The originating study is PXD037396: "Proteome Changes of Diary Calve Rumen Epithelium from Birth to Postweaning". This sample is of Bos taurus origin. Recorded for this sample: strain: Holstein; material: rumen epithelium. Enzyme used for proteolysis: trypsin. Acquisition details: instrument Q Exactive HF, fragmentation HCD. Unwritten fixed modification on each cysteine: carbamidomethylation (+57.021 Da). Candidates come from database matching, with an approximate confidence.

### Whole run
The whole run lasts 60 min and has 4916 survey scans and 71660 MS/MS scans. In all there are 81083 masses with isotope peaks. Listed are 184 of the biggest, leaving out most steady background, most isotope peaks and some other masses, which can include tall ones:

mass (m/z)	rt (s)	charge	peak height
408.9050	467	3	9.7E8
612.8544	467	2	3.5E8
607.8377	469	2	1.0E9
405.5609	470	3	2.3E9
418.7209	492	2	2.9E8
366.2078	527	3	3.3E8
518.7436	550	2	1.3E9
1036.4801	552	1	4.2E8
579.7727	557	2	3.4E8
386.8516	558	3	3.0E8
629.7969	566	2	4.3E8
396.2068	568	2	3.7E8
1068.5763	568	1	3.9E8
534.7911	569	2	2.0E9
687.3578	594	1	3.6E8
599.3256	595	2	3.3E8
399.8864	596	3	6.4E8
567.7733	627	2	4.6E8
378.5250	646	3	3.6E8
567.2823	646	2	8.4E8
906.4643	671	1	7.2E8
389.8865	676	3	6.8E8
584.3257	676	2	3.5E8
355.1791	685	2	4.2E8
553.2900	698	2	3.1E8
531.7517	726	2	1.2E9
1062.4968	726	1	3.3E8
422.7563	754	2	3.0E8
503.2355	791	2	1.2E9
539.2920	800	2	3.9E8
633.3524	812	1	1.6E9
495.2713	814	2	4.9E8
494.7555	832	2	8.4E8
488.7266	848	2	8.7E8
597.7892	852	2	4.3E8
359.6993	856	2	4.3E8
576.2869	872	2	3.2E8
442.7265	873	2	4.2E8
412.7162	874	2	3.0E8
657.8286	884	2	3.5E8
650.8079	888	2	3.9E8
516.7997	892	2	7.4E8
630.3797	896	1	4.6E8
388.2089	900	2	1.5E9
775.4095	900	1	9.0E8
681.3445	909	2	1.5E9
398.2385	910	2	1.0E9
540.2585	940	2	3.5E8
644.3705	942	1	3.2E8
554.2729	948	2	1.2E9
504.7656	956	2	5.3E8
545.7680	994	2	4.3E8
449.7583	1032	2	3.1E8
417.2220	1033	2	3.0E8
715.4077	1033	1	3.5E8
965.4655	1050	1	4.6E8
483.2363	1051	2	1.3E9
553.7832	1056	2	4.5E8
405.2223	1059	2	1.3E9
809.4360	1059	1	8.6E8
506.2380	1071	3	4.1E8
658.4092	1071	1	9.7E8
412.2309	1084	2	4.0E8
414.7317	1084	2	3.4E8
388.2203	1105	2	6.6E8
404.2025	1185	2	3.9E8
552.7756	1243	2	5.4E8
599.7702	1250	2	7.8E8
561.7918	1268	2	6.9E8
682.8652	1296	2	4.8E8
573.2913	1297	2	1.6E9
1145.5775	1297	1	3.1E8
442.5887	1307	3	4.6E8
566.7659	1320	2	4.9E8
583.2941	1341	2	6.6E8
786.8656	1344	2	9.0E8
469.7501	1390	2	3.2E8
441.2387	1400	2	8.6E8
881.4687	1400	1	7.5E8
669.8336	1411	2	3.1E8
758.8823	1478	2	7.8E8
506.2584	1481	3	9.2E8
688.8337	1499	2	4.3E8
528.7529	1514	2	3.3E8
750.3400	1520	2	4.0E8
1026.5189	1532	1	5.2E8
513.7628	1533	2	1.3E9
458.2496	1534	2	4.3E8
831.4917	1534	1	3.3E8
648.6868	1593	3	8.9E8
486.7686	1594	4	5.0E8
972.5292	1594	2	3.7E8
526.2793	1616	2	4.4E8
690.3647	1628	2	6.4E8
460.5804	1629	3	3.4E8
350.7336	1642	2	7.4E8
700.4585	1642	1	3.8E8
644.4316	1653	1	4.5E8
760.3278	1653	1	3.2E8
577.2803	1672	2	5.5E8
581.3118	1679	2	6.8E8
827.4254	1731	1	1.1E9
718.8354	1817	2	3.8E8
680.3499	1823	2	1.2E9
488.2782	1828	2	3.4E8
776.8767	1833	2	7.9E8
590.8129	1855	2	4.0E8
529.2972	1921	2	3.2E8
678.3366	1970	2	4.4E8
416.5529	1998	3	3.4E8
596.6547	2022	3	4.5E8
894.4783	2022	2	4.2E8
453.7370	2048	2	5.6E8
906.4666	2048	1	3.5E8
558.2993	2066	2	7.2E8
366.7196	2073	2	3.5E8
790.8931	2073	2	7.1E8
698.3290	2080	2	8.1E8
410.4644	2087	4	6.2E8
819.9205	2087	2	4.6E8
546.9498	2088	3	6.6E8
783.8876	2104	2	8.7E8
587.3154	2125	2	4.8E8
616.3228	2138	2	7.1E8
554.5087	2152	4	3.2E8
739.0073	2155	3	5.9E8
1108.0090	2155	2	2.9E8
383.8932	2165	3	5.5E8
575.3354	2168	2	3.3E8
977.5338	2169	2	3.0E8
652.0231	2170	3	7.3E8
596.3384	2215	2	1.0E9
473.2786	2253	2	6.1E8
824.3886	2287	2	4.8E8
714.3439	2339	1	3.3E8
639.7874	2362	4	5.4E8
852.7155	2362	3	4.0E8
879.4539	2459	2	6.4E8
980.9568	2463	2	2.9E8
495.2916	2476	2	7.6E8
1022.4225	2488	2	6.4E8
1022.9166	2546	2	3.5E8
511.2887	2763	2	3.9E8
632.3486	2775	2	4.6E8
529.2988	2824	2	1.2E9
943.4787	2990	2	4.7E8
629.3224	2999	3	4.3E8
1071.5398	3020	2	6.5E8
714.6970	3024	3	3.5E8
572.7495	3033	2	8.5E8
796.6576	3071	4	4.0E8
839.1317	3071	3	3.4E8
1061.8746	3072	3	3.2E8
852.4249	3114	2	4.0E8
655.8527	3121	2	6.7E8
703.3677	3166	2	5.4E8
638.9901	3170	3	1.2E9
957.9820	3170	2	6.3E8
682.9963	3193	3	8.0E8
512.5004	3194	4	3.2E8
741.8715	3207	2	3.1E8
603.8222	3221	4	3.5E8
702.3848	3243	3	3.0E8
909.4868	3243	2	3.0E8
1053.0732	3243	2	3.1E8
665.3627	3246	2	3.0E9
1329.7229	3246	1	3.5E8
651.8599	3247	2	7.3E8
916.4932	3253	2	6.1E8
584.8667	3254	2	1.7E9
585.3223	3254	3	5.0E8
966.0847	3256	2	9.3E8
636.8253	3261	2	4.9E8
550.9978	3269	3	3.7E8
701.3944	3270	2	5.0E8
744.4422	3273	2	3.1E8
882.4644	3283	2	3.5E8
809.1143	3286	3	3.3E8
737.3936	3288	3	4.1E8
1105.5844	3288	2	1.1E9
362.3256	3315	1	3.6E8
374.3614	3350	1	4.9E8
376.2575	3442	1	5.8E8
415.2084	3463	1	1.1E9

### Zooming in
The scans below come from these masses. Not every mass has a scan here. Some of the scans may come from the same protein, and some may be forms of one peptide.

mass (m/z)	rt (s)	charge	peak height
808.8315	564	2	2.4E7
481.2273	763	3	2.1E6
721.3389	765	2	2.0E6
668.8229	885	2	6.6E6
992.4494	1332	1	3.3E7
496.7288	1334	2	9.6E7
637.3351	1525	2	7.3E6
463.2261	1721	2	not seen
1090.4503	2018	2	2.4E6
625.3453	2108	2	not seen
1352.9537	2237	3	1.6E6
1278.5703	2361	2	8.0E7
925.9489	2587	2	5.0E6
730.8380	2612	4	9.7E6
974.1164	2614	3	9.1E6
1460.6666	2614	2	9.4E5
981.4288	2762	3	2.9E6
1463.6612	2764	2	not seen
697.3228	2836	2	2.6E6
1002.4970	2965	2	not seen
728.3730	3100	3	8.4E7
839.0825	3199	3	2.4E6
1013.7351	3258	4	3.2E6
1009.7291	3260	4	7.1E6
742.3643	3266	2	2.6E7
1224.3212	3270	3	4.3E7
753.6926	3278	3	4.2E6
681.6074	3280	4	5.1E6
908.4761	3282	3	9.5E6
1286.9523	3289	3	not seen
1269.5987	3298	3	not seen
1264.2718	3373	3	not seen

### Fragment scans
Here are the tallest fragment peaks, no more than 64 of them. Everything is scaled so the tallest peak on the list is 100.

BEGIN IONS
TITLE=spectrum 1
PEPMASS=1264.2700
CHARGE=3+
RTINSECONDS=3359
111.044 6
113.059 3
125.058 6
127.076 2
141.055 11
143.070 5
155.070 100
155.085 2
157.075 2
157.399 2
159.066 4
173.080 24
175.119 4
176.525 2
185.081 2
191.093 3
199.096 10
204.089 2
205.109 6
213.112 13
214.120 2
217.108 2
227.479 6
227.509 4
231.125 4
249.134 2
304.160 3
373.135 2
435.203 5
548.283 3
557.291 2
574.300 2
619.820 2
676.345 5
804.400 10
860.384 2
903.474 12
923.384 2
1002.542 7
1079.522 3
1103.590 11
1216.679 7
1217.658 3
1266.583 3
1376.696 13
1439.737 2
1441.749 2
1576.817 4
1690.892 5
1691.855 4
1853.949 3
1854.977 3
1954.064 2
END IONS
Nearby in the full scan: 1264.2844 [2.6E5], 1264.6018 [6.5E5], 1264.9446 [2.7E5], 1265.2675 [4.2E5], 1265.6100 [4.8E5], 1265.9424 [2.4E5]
Peaks accounted for:
1376.696,y11
903.474,y7
1103.590,y9
804.400,y6
1002.542,y8
1216.679,y10
676.345,y5
435.203,y3
1576.817,y13
175.119,y1
548.283,y4
304.160,y2
1079.522,b10
1266.583,b12-NH3
373.135,QED internal
Sequence: YTVGLGQTQMGFCSVQEDVNSLCLTVVQQLMER [high, 90%]

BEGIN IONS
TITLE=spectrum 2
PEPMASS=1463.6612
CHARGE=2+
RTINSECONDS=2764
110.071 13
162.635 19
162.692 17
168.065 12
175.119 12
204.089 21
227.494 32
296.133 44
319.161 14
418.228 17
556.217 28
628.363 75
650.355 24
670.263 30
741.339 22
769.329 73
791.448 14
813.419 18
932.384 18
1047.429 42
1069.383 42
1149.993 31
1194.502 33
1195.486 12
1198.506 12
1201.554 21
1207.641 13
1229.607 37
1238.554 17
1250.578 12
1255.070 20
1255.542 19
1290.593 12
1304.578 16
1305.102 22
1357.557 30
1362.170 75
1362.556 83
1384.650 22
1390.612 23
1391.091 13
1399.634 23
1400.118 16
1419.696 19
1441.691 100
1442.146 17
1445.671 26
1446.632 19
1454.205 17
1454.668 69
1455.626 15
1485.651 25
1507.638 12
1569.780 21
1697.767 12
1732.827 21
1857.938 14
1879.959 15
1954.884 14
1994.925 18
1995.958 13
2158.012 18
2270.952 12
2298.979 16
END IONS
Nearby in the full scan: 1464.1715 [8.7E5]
Peaks accounted for:
1441.691,y13
628.363,y6
769.329,b7
1454.668,p-H2O²⁺
296.133,b3
1047.429,b9
1229.607,y11
1194.502,b10
1149.993,b19²⁺
1357.557,b11
670.263,b6
556.217,b5
1485.651,b12
1390.612,b24²⁺
741.339,a7
1384.650,y23²⁺
1569.780,y14
1732.827,y15
1255.070,b21²⁺
1994.925,y17
2158.012,y18
932.384,b8
418.228,y4
1304.578,b22²⁺
2298.979,b19
319.161,y3
110.071,H immonium
1250.578,y21²⁺
1198.506,b20²⁺
Sequence: GTHMENVYDFYKPDVTSEYPLVDGK with a sodium ion in place of a proton (+21.982 Da); the site is not settled [high, 90%]

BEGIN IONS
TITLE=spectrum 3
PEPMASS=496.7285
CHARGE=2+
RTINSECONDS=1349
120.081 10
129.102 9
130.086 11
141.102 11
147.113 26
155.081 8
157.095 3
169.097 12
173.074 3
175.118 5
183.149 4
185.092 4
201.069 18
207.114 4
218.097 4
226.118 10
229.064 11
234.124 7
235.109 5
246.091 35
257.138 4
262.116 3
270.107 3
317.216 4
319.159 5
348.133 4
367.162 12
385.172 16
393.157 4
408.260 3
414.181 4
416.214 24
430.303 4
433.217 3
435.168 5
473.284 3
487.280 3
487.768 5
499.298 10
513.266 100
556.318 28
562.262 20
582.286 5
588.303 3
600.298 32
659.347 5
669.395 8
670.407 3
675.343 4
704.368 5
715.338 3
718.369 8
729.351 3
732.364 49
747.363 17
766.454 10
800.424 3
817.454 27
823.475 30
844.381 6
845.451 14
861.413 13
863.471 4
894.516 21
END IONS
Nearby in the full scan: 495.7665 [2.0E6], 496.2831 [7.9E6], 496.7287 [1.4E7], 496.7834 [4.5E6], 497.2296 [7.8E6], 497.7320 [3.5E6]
Peaks accounted for:
513.266,y5
246.091,b2
600.298,y6
147.113,y1
416.214,y4
747.363,y7
861.413,y8
367.162,PPGD internal
229.064,b2-NH3
130.086,y1-NH3
120.081,F immonium
129.102,y1-H2O
155.081,PG internal
844.381,y8-NH3
319.159,y3
235.109,FS internal
582.286,y6-H2O
393.157,b3
218.097,a2
257.138,y5²⁺
185.092,SP internal
207.114,FS-CO internal
157.095,SP-CO internal
729.351,y7-H2O
270.107,PGD internal
Sequence: MNFSPPGDK [very high, 99%]

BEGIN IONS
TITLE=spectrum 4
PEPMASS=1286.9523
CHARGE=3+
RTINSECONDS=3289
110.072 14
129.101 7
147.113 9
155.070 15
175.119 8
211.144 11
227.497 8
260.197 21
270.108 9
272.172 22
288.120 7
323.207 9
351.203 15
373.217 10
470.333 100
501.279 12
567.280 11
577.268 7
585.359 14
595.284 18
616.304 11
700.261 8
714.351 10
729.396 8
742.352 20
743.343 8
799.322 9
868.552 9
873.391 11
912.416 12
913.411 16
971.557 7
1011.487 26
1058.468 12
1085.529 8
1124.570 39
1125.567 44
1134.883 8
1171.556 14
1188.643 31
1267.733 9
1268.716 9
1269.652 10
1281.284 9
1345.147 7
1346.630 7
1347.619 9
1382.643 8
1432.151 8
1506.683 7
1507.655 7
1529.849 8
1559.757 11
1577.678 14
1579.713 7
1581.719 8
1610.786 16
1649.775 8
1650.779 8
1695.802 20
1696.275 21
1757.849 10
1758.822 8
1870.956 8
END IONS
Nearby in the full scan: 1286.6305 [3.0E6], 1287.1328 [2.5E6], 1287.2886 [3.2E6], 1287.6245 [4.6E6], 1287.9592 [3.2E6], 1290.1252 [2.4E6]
Peaks accounted for:
470.333,y4
260.197,y2
742.352,b7
595.284,b6
585.359,y5
1171.556,b11
110.072,H immonium
1058.468,b10
873.391,b8
147.113,y1
1267.733,y12
868.552,y8
270.108,b3-H2O
1281.284,p-NH3³⁺
577.268,b6-H2O
129.101,y1-H2O
1506.683,b14
288.120,b3
Sequence: GTEVAHFMNALGYDAMALGNHEFDNGVEGLIDPLLK [high, 90%]

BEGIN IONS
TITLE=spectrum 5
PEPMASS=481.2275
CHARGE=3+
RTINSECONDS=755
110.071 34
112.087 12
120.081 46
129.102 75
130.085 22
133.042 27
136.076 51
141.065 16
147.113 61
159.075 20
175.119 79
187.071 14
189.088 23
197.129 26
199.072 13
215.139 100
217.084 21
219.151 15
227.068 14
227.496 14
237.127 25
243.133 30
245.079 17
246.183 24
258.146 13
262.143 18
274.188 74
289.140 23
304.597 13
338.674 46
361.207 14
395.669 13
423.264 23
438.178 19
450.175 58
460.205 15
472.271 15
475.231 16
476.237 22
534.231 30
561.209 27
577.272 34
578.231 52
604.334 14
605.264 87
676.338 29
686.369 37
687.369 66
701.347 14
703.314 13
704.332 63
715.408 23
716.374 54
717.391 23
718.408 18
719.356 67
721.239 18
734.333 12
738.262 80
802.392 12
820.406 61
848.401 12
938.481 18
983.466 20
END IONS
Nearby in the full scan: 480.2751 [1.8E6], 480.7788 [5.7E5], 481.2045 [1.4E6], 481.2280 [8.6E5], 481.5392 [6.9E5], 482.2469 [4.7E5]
Peaks accounted for:
215.139,a2
129.102,y1-H2O
719.356,y6
820.406,y7
147.113,y1
136.076,Y immonium
243.133,b2
476.237,y4
130.085,y1-NH3
983.466,y8
262.143,y2
475.231,p-H2O³⁺
460.205,TN[+0.9840]KD internal
361.207,y3
701.347,y6-H2O
604.334,y5
802.392,y7-H2O
Sequence: LEDTYTN[+0.9840]KDVDK [very high, 99%]

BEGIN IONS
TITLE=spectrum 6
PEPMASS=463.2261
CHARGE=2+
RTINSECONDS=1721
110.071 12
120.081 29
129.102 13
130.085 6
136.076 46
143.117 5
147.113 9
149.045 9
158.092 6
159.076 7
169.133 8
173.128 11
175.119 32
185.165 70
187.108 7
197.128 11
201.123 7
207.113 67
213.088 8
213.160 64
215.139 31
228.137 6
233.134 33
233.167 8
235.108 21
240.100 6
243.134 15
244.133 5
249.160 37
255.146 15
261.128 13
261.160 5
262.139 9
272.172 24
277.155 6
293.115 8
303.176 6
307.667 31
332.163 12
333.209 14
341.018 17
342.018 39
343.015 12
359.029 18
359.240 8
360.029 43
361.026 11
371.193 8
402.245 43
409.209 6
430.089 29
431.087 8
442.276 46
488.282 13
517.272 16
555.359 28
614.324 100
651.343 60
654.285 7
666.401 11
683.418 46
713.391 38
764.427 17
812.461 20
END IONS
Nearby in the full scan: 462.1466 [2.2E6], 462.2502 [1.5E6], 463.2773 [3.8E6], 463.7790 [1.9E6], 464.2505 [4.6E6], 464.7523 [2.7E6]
Peaks accounted for:
120.081,F immonium
129.102,y1-H2O
262.139,y2
147.113,y1
654.285,y5
159.076,b2
130.085,y1-NH3
409.209,y3
Sequence: ASLNMFN[+0.9840]K [moderate, 70%]

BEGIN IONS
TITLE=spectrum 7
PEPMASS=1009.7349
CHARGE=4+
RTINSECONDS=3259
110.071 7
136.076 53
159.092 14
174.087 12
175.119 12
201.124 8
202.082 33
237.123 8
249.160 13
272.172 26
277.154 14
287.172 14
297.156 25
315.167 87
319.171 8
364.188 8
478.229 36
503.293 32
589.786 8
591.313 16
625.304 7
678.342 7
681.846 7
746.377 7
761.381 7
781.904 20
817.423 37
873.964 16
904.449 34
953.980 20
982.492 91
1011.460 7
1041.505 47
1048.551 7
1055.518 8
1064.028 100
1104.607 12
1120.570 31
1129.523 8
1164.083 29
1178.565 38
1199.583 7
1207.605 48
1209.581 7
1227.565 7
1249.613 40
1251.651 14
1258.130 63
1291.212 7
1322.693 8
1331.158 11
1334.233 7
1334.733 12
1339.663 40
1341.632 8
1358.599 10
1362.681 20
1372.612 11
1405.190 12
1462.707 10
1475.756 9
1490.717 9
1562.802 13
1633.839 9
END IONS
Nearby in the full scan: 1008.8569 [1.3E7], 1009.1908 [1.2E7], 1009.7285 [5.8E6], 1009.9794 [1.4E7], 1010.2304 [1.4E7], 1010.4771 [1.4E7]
Peaks accounted for:
1064.028,y20²⁺
982.492,y19²⁺
315.167,b3
1258.130,y24²⁺
136.076,Y immonium
1207.605,y23²⁺
1041.505,y10
1339.663,y25²⁺
1249.613,y12
1178.565,y11
817.423,y8
478.229,b4
904.449,y9
202.082,b2
503.293,y5
1120.570,y21²⁺
1164.083,y22²⁺
297.156,b3-H2O
1362.681,y13
781.904,y15²⁺
953.980,y18²⁺
591.313,b5
873.964,y17²⁺
277.154,LY internal
287.172,a3
1562.802,y15
249.160,LY-CO internal
175.119,y1
174.087,a2
1358.599,b12
1490.717,y28²⁺
1633.839,y16
1475.756,y14
319.171,y3
589.786,y11²⁺
201.124,SL internal
1055.518,y20-NH3²⁺
364.188,SLY internal
681.846,y13²⁺
625.304,y12²⁺
746.377,y7
678.342,b6
1227.565,b11
110.071,H immonium
761.381,b7-H2O
Sequence: NSLYLSTYNGNMYTSSLYGCLASLLAHHSAQDLAGSR [very high, 99%]

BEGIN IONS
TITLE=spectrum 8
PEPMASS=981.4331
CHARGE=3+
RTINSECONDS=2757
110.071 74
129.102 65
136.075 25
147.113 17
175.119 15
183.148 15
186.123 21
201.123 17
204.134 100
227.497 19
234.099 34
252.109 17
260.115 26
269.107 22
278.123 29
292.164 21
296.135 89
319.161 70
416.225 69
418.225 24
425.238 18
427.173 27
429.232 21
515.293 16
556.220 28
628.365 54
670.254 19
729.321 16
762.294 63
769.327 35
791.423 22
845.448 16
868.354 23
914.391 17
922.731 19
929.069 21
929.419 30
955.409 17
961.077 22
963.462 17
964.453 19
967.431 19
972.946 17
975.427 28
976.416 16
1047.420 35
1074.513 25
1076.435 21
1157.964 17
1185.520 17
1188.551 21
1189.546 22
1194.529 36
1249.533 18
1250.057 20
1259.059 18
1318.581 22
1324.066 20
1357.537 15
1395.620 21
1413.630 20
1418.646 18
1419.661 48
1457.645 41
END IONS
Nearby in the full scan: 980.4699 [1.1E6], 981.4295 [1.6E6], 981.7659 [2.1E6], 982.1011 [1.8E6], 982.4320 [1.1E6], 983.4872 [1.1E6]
Relative to scan 2, the neutral mass is about 15.97 Da heavier. Recurring here: scan 2's b5, b6, b7, b9, b11, y3, y4 and y6. Moved by the same mass, divided by the ion's charge: scan 2's b19²⁺ to 1157.964, y13 to 1457.645.
Peaks accounted for:
204.134,y2
296.135,b3
110.071,H immonium
319.161,y3
129.102,y1-H2O
628.365,y6
1457.645,y13
1047.420,b9
769.327,b7
278.123,b3-H2O
556.220,b5
975.427,p-H2O³⁺
427.173,b4
136.075,Y immonium
418.225,y4
868.354,b14²⁺
269.107,HM internal
791.423,y7
186.123,y2-H2O
292.164,YK internal
1076.435,b18²⁺
1324.066,y22²⁺
1250.057,y21-NH3²⁺
670.254,b6
1249.533,y21-H2O²⁺
425.238,PLVD internal
147.113,y1
201.123,VT internal
1157.964,b19²⁺
914.391,b8-H2O
1185.520,y20-NH3²⁺
729.321,y13²⁺
1357.537,b11
Sequence: GTHMENVYDFYKPDVTSEYPLVDGK with a calcium ion in place of two protons (+37.947 Da) (unlocalised) [high, 90%]

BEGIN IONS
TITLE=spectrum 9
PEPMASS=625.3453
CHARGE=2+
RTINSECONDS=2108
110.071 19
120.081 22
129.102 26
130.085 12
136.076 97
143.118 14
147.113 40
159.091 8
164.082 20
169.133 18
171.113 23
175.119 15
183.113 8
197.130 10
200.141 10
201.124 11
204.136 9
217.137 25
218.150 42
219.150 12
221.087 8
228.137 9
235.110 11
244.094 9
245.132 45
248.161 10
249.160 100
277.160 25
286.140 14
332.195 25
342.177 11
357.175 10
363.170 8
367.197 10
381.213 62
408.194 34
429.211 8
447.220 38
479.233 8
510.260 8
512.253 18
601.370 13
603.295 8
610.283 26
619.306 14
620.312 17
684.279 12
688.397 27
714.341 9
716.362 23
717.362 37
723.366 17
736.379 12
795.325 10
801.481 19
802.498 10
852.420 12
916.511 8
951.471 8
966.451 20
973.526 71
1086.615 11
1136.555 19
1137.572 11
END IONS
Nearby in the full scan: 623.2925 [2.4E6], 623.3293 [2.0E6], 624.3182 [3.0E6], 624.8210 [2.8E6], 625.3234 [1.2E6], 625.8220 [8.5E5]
Peaks accounted for:
249.160,a2
136.076,Y immonium
973.526,y10
147.113,y1
688.397,y7
129.102,y1-H2O
277.160,b2
801.481,y8
286.140,LGD internal
601.370,y6
130.085,y1-NH3
1086.615,y11
342.177,GGQV internal
916.511,y9
Sequence: YLGDLSGGQVLK [very high, 99%]
Looks chimeric with: WLHGLESQIQSDDYGK [z=3] - y2 204.136, y3 367.197, y6 684.279, b6 736.379, b8 951.471

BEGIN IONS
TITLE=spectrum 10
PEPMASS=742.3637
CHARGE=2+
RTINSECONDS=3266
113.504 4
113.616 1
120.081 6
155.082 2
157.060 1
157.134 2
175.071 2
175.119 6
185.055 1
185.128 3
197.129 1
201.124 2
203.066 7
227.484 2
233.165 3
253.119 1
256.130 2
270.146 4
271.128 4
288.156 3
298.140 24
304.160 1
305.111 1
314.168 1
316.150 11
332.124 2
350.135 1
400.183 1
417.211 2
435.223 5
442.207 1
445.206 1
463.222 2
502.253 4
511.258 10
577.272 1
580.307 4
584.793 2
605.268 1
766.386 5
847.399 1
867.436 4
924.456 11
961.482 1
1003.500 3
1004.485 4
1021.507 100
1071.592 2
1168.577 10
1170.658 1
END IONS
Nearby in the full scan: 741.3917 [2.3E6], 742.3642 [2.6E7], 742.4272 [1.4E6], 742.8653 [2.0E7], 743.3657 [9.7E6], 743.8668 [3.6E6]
Peaks accounted for:
1021.507,y8
298.140,b3-H2O
316.150,b3
924.456,y7
1168.577,y9
511.258,y8²⁺
203.066,b2
175.119,y1
120.081,F immonium
435.223,a4
766.386,y5
1004.485,y8-NH3
502.253,y8-H2O²⁺
580.307,y4
867.436,y6
288.156,a3
1003.500,y8-H2O
584.793,y9²⁺
175.071,a2
463.222,b4
256.130,PGT internal
155.082,PG internal
201.124,SL internal
185.055,b2-H2O
442.207,PGTW internal
605.268,PGTWY internal
445.206,b4-H2O
304.160,y2
Sequence: N[+0.9840]SLFPGTWYLER [very high, 98%]

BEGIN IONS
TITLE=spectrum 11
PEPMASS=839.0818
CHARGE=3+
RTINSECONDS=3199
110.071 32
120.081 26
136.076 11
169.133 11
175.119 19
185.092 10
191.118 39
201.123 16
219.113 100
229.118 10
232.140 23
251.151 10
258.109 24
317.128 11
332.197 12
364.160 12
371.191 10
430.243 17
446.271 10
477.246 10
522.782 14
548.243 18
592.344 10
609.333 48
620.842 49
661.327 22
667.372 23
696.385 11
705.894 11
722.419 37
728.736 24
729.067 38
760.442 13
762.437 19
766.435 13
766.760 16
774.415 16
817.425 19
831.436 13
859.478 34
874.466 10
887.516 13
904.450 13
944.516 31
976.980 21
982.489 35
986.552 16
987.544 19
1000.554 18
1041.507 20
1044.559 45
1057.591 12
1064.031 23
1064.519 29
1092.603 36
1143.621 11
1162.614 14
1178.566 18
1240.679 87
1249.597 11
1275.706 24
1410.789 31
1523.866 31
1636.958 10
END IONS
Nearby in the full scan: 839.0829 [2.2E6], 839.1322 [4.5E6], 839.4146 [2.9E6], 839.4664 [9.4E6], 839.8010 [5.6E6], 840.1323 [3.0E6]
Against scan 7, the neutral mass is about 1520.69 Da lighter. The peaks in common include scan 7's y1, y8, y9, y10, y11, y12, y19²⁺ and y20²⁺.
Peaks accounted for:
982.489,y19²⁺
110.071,H immonium
258.109,b3-H2O
1064.031,y20²⁺
1041.507,y10
175.119,y1
817.425,y8
1178.566,y11
904.450,y9
1249.597,y12
136.076,Y immonium
371.191,b4-H2O
Sequence: TSSLYGCLASLLAHHSAQDLAGSR [high, 90%]

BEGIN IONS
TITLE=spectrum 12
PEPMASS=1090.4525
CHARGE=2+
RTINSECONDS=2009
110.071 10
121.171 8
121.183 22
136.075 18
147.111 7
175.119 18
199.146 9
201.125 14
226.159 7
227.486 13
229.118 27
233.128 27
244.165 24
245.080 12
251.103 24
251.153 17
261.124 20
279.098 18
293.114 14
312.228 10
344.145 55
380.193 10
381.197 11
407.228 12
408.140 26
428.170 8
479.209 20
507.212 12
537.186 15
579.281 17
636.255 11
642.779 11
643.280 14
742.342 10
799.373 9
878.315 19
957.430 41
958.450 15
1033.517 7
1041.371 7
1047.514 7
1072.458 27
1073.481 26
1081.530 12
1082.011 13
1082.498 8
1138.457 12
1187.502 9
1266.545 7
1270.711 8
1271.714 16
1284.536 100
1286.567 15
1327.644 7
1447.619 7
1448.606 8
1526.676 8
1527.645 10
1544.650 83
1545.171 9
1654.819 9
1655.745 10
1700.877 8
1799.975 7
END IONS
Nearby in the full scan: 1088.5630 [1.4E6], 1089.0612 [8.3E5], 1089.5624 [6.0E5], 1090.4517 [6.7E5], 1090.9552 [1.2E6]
Peaks accounted for:
1284.536,y12
1544.650,y14
344.145,b3
957.430,y9
1072.458,y10
229.118,b2
233.128,PY-CO internal
408.140,EDY internal
251.103,DY-CO internal
244.165,y2
261.124,PY internal
136.075,Y immonium
279.098,DY internal
579.281,y5
537.186,EDYE internal
643.280,y12²⁺ 13C
293.114,YE internal
201.125,a2
507.212,b4
407.228,y3
642.779,y12²⁺
636.255,b5
742.342,y6
1527.645,y14-NH3
799.373,y7
1187.502,y11
1266.545,y12-H2O
147.111,y1
1447.619,y13
Sequence: VEDYEPYPDDGTGYGDYPK [very high, 99%]

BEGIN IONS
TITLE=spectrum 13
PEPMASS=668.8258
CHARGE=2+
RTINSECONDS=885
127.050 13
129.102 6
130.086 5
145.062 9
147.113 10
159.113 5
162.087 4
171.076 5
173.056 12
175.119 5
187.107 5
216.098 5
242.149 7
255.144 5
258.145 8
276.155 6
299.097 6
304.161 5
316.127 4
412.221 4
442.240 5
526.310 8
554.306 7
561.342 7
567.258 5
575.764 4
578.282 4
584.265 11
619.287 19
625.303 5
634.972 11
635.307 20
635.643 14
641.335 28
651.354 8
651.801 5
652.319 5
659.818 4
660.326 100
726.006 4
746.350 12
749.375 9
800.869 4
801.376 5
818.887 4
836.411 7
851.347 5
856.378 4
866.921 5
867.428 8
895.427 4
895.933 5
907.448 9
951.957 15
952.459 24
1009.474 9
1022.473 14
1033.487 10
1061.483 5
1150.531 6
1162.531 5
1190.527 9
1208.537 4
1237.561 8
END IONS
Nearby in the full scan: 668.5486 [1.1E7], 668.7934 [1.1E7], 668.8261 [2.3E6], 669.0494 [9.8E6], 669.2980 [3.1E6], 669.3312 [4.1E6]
Peaks accounted for: -
Sequence: no confident match

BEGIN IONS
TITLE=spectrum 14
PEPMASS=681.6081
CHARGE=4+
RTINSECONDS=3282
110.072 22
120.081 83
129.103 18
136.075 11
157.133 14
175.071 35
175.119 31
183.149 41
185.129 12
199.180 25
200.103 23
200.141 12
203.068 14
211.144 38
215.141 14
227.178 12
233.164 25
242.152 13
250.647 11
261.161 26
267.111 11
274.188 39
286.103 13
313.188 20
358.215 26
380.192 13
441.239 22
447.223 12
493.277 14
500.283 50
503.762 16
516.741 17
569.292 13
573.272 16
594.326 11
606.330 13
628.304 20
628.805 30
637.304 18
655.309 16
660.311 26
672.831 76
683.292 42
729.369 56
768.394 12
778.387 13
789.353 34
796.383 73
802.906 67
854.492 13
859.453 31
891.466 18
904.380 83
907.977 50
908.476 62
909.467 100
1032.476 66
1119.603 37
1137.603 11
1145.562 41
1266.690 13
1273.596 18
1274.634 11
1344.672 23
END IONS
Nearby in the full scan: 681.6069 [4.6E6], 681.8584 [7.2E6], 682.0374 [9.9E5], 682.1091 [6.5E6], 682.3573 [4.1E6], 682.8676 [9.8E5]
Peaks accounted for:
909.467,b8
904.380,y7
120.081,F immonium
672.831,y11²⁺
796.383,b7
802.906,y13²⁺
1032.476,y8
908.476,p³⁺
729.369,y12²⁺
907.977,y15²⁺
500.283,y4
683.292,b6
183.149,LP-CO internal
1145.562,y9
274.188,y2
211.144,LP internal
1119.603,b10
175.071,a2
789.353,y6
175.119,y1
859.453,y14²⁺
628.805,y10-NH3²⁺
660.311,y5
261.161,LF internal
233.164,LF-CO internal
200.103,AQ internal
110.072,H immonium
313.188,LAQ internal
628.304,y10-H2O²⁺
891.466,b8-H2O
516.741,y8²⁺
503.762,b9²⁺
157.133,LA-CO internal
203.068,b2
493.277,IEHL internal
380.192,IEH internal
286.103,b3-H2O
185.129,LA internal
267.111,EH internal
250.647,y4²⁺
Sequence: DSTIEHLLPLFLAQLKDECPEVR [very high, 99%]

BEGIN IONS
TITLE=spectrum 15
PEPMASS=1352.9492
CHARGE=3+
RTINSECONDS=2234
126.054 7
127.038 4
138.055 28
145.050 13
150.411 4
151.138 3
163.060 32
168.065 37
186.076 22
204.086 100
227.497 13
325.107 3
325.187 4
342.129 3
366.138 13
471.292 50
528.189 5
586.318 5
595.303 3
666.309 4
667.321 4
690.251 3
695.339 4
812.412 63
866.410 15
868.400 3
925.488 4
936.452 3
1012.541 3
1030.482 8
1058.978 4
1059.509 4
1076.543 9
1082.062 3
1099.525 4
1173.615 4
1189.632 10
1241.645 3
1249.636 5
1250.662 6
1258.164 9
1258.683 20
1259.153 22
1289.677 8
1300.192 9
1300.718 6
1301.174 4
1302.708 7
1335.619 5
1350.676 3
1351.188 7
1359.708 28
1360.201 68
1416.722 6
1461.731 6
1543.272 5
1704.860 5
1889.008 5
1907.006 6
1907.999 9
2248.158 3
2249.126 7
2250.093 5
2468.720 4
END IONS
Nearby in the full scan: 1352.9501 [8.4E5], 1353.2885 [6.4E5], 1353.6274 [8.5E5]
Peaks accounted for:
204.086,oxonium HexNAc
1360.201,Y1²⁺ 13C
812.412,y7
471.292,y4
168.065,oxonium HexNAc-2H2O
1359.708,Y1²⁺
138.055,oxonium HexNAc fragment
186.076,oxonium HexNAc-H2O
866.410,b9
366.138,oxonium HexHexNAc
1189.632,b12
1258.164,Y0²⁺
1076.543,b11
1302.708,b13
586.318,y5
528.189,oxonium Hex2HexNAc
925.488,y8
666.309,PEDPNI internal
695.339,b7
325.187,NPI internal
1059.509,b11-NH3
342.129,PED internal
1012.541,y9
Sequence: GNVVTSHGNPILLN[+1540.5285]SSIPEDPNIK via the M+1 peak [high, 90%]

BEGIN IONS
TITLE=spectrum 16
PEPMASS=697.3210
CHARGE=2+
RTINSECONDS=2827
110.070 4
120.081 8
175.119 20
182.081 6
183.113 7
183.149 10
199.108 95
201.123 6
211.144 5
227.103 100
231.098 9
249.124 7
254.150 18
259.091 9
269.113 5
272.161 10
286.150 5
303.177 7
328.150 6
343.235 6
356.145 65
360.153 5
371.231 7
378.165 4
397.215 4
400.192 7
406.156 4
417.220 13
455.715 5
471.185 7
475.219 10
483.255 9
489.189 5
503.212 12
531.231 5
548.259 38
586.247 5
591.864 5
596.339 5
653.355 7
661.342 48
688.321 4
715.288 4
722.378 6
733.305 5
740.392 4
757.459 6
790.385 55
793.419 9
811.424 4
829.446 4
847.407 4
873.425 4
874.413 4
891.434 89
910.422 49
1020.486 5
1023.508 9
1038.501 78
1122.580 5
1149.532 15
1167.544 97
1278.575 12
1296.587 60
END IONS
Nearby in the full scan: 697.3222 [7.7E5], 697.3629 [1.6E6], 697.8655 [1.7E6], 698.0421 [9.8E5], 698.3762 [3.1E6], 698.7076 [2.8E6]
Peaks accounted for:
227.103,b2
1167.544,y9
199.108,a2
891.434,y7
1038.501,y8
356.145,b3
1296.587,y10
790.385,y6
661.342,y5
548.259,y4
175.119,y1
1149.532,y9-H2O
417.220,y3
503.212,b4
1278.575,y10-H2O
475.219,a4
259.091,EE internal
231.098,TE internal
120.081,F immonium
400.192,y3-NH3
303.177,y2
249.124,FT internal
328.150,a3
286.150,y2-NH3
586.247,b5-H2O
733.305,b6
360.153,EFT-H2O internal
531.231,y4-NH3
1020.486,y8-H2O
715.288,b6-H2O
688.321,p-H2O²⁺
378.165,EFT internal
873.425,y7-H2O
874.413,y7-NH3
Sequence: PEEFTEIMNQR [very high, 99%]

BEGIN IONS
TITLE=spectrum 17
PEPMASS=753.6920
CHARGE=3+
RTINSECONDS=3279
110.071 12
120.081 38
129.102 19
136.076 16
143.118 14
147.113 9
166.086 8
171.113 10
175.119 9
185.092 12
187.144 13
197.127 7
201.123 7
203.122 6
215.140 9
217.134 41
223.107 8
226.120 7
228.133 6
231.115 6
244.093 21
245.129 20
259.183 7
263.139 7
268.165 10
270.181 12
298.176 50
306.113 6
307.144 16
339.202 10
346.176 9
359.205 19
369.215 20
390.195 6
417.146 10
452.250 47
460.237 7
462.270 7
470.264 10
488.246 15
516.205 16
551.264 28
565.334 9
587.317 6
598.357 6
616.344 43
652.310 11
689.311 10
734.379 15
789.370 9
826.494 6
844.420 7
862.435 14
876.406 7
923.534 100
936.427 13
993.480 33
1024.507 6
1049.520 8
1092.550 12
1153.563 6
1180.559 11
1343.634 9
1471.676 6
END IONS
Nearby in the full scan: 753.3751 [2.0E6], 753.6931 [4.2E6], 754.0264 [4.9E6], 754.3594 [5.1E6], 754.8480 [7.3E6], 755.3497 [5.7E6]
Peaks accounted for:
217.134,a2
120.081,F immonium
551.264,y4
245.129,b2
129.102,y1-H2O
307.144,y2
136.076,Y immonium
936.427,y7
110.071,H immonium
652.310,y5
1180.559,y9
689.311,b6
789.370,y6
346.176,b3
1343.634,y10
147.113,y1
1049.520,y8
1471.676,y11
Sequence: PFTLDDVQYMIFHTPFCK [very high, 99%]

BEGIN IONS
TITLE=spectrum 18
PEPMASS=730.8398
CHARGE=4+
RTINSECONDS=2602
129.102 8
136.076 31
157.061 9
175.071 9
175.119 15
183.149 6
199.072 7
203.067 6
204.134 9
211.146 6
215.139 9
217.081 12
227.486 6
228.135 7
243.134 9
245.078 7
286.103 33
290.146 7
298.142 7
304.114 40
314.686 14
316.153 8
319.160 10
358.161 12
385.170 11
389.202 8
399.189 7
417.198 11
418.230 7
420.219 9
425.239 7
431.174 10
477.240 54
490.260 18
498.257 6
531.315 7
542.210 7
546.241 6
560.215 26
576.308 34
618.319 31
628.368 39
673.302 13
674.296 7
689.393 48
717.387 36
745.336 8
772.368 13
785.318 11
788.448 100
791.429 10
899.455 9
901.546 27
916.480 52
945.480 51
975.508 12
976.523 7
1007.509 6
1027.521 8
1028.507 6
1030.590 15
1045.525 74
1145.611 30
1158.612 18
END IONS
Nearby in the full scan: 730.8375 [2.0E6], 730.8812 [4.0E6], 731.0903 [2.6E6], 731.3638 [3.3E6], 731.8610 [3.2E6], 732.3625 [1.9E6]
Relative to scan 2, the neutral mass is about 5.98 Da lighter. The peaks in common include that scan's y3, y4 and y6.
Peaks accounted for:
628.368,y6
136.076,Y immonium
314.686,y6²⁺
785.318,b7
319.160,y3
791.429,y7
204.134,y2
129.102,y1-H2O
418.230,y4
531.315,y5
1007.509,y9
Sequence: GTHM[+15.9949]ENVYDFYKPDVTSEYPLVDGK [high, 90%]
Looks chimeric with: SDIDEIVLVGGSTR [z=2] - y1 175.119, b2 203.067, b3 316.153, y4 420.219, b4 431.174, y5 477.240, y6 576.308, b6 673.302, y7 689.393, b7 772.368, y9 901.546, y10 1030.590, y11 1145.611

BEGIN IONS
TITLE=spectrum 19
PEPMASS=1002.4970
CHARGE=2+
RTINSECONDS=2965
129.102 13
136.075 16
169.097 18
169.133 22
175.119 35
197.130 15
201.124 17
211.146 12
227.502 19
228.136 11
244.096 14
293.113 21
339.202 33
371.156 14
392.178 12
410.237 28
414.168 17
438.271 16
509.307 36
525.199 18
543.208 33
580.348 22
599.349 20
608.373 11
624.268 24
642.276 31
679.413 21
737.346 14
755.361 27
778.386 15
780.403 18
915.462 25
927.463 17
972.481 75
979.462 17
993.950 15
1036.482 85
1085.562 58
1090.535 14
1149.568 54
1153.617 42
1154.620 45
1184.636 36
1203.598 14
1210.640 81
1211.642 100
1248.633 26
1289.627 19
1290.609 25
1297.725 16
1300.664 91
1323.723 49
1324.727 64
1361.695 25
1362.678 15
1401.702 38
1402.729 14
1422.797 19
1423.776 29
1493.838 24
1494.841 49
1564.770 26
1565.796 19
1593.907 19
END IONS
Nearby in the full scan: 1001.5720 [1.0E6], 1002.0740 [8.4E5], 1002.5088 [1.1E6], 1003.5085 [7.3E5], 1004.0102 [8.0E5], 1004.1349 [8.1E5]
Peaks accounted for:
1300.664,y10
1401.702,y11
175.119,y1
1564.770,y12
780.403,y6
927.463,y7
136.075,Y immonium
244.096,b2
1090.535,y8
1203.598,y9
Sequence: ENPVYTPLYFPEELHR [very high, 99%]
Looks chimeric with: SYYEVLVLGGGSGGISM[+15.9949]AAR [z=2] - b3 414.168, b4 543.208, b5 642.276, b6 755.361, y8 778.386, y11 979.462, y12 1036.482, y13 1149.568, y14 1248.633

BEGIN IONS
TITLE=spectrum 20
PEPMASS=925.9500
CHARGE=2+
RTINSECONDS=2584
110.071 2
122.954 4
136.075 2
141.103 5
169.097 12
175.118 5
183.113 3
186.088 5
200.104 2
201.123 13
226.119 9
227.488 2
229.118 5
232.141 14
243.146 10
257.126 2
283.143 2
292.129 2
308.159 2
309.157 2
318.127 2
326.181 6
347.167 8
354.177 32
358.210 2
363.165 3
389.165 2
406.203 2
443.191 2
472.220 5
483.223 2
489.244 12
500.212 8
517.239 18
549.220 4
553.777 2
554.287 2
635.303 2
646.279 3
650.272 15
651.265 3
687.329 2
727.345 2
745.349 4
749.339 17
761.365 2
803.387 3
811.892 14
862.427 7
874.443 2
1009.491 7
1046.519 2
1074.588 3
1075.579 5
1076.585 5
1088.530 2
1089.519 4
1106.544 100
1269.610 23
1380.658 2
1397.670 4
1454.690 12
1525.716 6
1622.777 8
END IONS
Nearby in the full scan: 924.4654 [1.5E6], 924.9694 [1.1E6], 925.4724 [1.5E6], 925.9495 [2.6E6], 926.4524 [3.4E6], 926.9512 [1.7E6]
Peaks accounted for:
1106.544,y10
354.177,PAGQ internal
1269.610,y11
517.239,PAGQY internal
749.339,y7
650.272,y6
232.141,y2
811.892,y15²⁺
201.123,a2
169.097,PA internal
1454.690,y13
226.119,PAG internal
347.167,y3
1622.777,y15
862.427,y8
1009.491,y9
1525.716,y14
141.103,PA-CO internal
175.118,y1
186.088,GQ internal
229.118,b2
549.220,y5
745.349,b7
1397.670,y12
1089.519,y10-NH3
803.387,y15-NH3²⁺
292.129,QY internal
308.159,b3-H2O
358.210,PFI internal
635.303,y11²⁺
553.777,y10²⁺
1088.530,y10-H2O
727.345,b7-H2O
136.075,Y immonium
Sequence: EVPAGQYPFIVTSDDGR [very high, 99%]

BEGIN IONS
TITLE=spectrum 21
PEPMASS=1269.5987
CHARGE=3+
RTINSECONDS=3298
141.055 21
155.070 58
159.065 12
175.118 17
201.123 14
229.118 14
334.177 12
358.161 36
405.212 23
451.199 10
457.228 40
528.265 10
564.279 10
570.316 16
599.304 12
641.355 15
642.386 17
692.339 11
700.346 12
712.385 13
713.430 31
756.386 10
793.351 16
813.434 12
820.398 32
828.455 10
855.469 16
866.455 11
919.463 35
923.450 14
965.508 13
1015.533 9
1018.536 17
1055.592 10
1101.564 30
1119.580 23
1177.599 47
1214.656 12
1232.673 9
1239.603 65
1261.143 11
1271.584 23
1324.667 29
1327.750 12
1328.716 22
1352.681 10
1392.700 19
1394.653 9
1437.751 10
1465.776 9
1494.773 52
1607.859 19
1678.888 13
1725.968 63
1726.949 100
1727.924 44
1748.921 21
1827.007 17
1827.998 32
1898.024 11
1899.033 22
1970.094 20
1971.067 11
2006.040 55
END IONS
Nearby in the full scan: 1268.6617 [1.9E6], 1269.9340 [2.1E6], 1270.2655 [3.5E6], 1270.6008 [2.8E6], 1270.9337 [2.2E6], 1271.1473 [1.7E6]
Against scan 1, the neutral mass is about 15.99 Da heavier. Shared peaks include that scan's y1. Shifted by that mass: scan 1's y3 to 451.199, y4 to 564.279, y5 to 692.339, y6 to 820.398, y7 to 919.463.
Peaks accounted for:
919.463,y7
820.398,y6
1101.564,y9-H2O
1119.580,y9
1392.700,y11
1018.536,y8
175.118,y1
855.469,y7-CH4SO
1214.656,y10-H2O
692.339,y5
564.279,y4
451.199,y3
1232.673,y10
Sequence: YTVGLGQTQMGFCSVQEDVNSLCLTVVQQLM[+15.9949]ER [high, 90%]

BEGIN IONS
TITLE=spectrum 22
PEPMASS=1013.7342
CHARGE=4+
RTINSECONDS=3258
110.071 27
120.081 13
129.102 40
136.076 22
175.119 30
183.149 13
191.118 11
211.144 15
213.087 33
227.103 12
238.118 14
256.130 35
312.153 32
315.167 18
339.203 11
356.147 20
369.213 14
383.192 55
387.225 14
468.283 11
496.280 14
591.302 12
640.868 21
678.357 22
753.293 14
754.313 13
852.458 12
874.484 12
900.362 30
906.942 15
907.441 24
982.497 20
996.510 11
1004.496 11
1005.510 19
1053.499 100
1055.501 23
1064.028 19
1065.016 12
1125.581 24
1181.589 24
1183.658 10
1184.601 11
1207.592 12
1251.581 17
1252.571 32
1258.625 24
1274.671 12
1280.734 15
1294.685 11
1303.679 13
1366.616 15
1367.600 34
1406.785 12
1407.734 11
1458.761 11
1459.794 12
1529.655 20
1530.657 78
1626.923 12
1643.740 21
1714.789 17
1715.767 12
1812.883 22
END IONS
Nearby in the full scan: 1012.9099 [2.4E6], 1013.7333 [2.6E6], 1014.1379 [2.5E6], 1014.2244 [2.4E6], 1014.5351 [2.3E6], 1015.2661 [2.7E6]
Against scan 7, the neutral mass is about 16.00 Da heavier. The peaks in common include scan 7's b3, b6, y1, y19²⁺, y20²⁺ and y23²⁺.
Peaks accounted for:
175.119,y1
110.071,H immonium
1055.501,y20-NH3²⁺
136.076,Y immonium
678.357,b6
982.497,y19²⁺
1064.028,y20²⁺
315.167,b3
1207.592,y23²⁺
1458.761,y14-NH3
Sequence: NSLYLSTYNGNM[+15.9949]YTSSLYGCLASLLAHHSAQDLAGSR [low, 60%]

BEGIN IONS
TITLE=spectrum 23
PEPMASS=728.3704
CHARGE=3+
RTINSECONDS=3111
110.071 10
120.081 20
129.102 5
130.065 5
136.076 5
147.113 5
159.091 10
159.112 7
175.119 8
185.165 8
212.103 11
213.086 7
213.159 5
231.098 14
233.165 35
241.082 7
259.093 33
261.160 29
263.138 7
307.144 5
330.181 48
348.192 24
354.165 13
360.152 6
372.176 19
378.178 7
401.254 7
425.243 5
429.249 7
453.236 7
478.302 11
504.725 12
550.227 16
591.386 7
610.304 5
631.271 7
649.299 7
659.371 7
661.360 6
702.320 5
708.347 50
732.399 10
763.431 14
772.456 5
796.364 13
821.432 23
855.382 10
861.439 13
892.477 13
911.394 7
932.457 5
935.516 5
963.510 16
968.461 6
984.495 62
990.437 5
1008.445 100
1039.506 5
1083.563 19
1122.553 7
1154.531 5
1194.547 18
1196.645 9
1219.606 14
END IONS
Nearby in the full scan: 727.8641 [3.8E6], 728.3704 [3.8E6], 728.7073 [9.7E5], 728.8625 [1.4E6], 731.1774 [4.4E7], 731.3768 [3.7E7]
Peaks accounted for:
855.382,b7
659.371,y6
968.461,b8
1039.506,b9
772.456,y7
147.113,y1
129.102,y1-H2O
1154.531,b10
Sequence: DEVRPEEIADQELAEALQK [high, 90%]
Looks chimeric with: LFSVPDFVGDACK [z=2] - b2 261.160, y2 307.144, b3 348.192, y3 378.178, y5 550.227, y6 649.299, y7 796.364, y8 911.394, y9 1008.445, y11 1194.547

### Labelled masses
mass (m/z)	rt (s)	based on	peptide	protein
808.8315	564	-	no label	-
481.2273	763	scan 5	LEDTYTN[+0.9840]KDVDK	HMGCS2
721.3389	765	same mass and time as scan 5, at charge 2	LEDTYTN[+0.9840]KDVDK	HMGCS2
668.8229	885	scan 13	no label	-
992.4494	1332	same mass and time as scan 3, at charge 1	MNFSPPGDK	HMGCS2
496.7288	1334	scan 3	MNFSPPGDK	HMGCS2
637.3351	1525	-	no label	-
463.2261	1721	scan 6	ASLNMFN[+0.9840]K (uncertain)	HMGCS2, if the peptide is right
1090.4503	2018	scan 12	VEDYEPYPDDGTGYGDYPK	NDUFB8
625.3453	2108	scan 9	YLGDLSGGQVLK	HMOX1
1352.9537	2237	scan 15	GNVVTSHGNPILLN[+1540.5285]SSIPEDPNIK via the M+1 peak	NT5E
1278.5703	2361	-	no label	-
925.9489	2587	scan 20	EVPAGQYPFIVTSDDGR	NT5E
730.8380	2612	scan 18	GTHM[+15.9949]ENVYDFYKPDVTSEYPLVDGK	HMGCS2
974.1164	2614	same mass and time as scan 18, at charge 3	GTHM[+15.9949]ENVYDFYKPDVTSEYPLVDGK	HMGCS2
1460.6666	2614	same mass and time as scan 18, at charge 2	GTHM[+15.9949]ENVYDFYKPDVTSEYPLVDGK	HMGCS2
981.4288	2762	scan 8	GTHMENVYDFYKPDVTSEYPLVDGK and a calcium ion in place of two protons (+37.947 Da), position not fixed by the fragments	HMGCS2
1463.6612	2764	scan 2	GTHMENVYDFYKPDVTSEYPLVDGK with a sodium ion in place of a proton (+21.982 Da); the site is not settled	HMGCS2
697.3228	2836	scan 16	PEEFTEIMNQR	HMGCS2
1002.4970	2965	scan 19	ENPVYTPLYFPEELHR	HMOX1
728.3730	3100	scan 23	DEVRPEEIADQELAEALQK	DDI2
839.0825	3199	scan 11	TSSLYGCLASLLAHHSAQDLAGSR	HMGCS2
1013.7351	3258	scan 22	NSLYLSTYNGNM[+15.9949]YTSSLYGCLASLLAHHSAQDLAGSR (uncertain)	HMGCS2, if the peptide is right
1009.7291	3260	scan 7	NSLYLSTYNGNMYTSSLYGCLASLLAHHSAQDLAGSR	HMGCS2
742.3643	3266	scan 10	N[+0.9840]SLFPGTWYLER	HMGCS2
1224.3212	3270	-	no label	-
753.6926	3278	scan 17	PFTLDDVQYMIFHTPFCK	HMGCS2
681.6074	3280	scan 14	DSTIEHLLPLFLAQLKDECPEVR	PPP2R1A
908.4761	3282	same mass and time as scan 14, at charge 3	DSTIEHLLPLFLAQLKDECPEVR	PPP2R1A
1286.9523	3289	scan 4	GTEVAHFMNALGYDAMALGNHEFDNGVEGLIDPLLK	NT5E
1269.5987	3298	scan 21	YTVGLGQTQMGFCSVQEDVNSLCLTVVQQLM[+15.9949]ER	HMGCS2
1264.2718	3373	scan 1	YTVGLGQTQMGFCSVQEDVNSLCLTVVQQLMER	HMGCS2

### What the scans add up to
- Scans 1, 2, 3, 5, 7, 8, 10, 11, 16, 17, 18 and 21: 9 peptides of Hydroxymethylglutaryl-CoA synthase, mitochondrial (HMGCS2, Q2KIE6). These scans cover residues 84-116, 232-256, 289-306, 343-354, 370-406, 457-467 and 474-494 of its 508 residues. Scans 6 and 22 may belong here too.
- Scans 4, 15 and 20: 3 peptides of 5'-nucleotidase (NT5E, Q05927). These scans cover residues 98-133, 257-273 and 298-321 of its 574 residues.
- Scans 9 and 19: 2 peptides of Heme oxygenase 1 (HMOX1, Q5E9F2). These scans cover residues 71-86 and 138-149 of its 289 residues.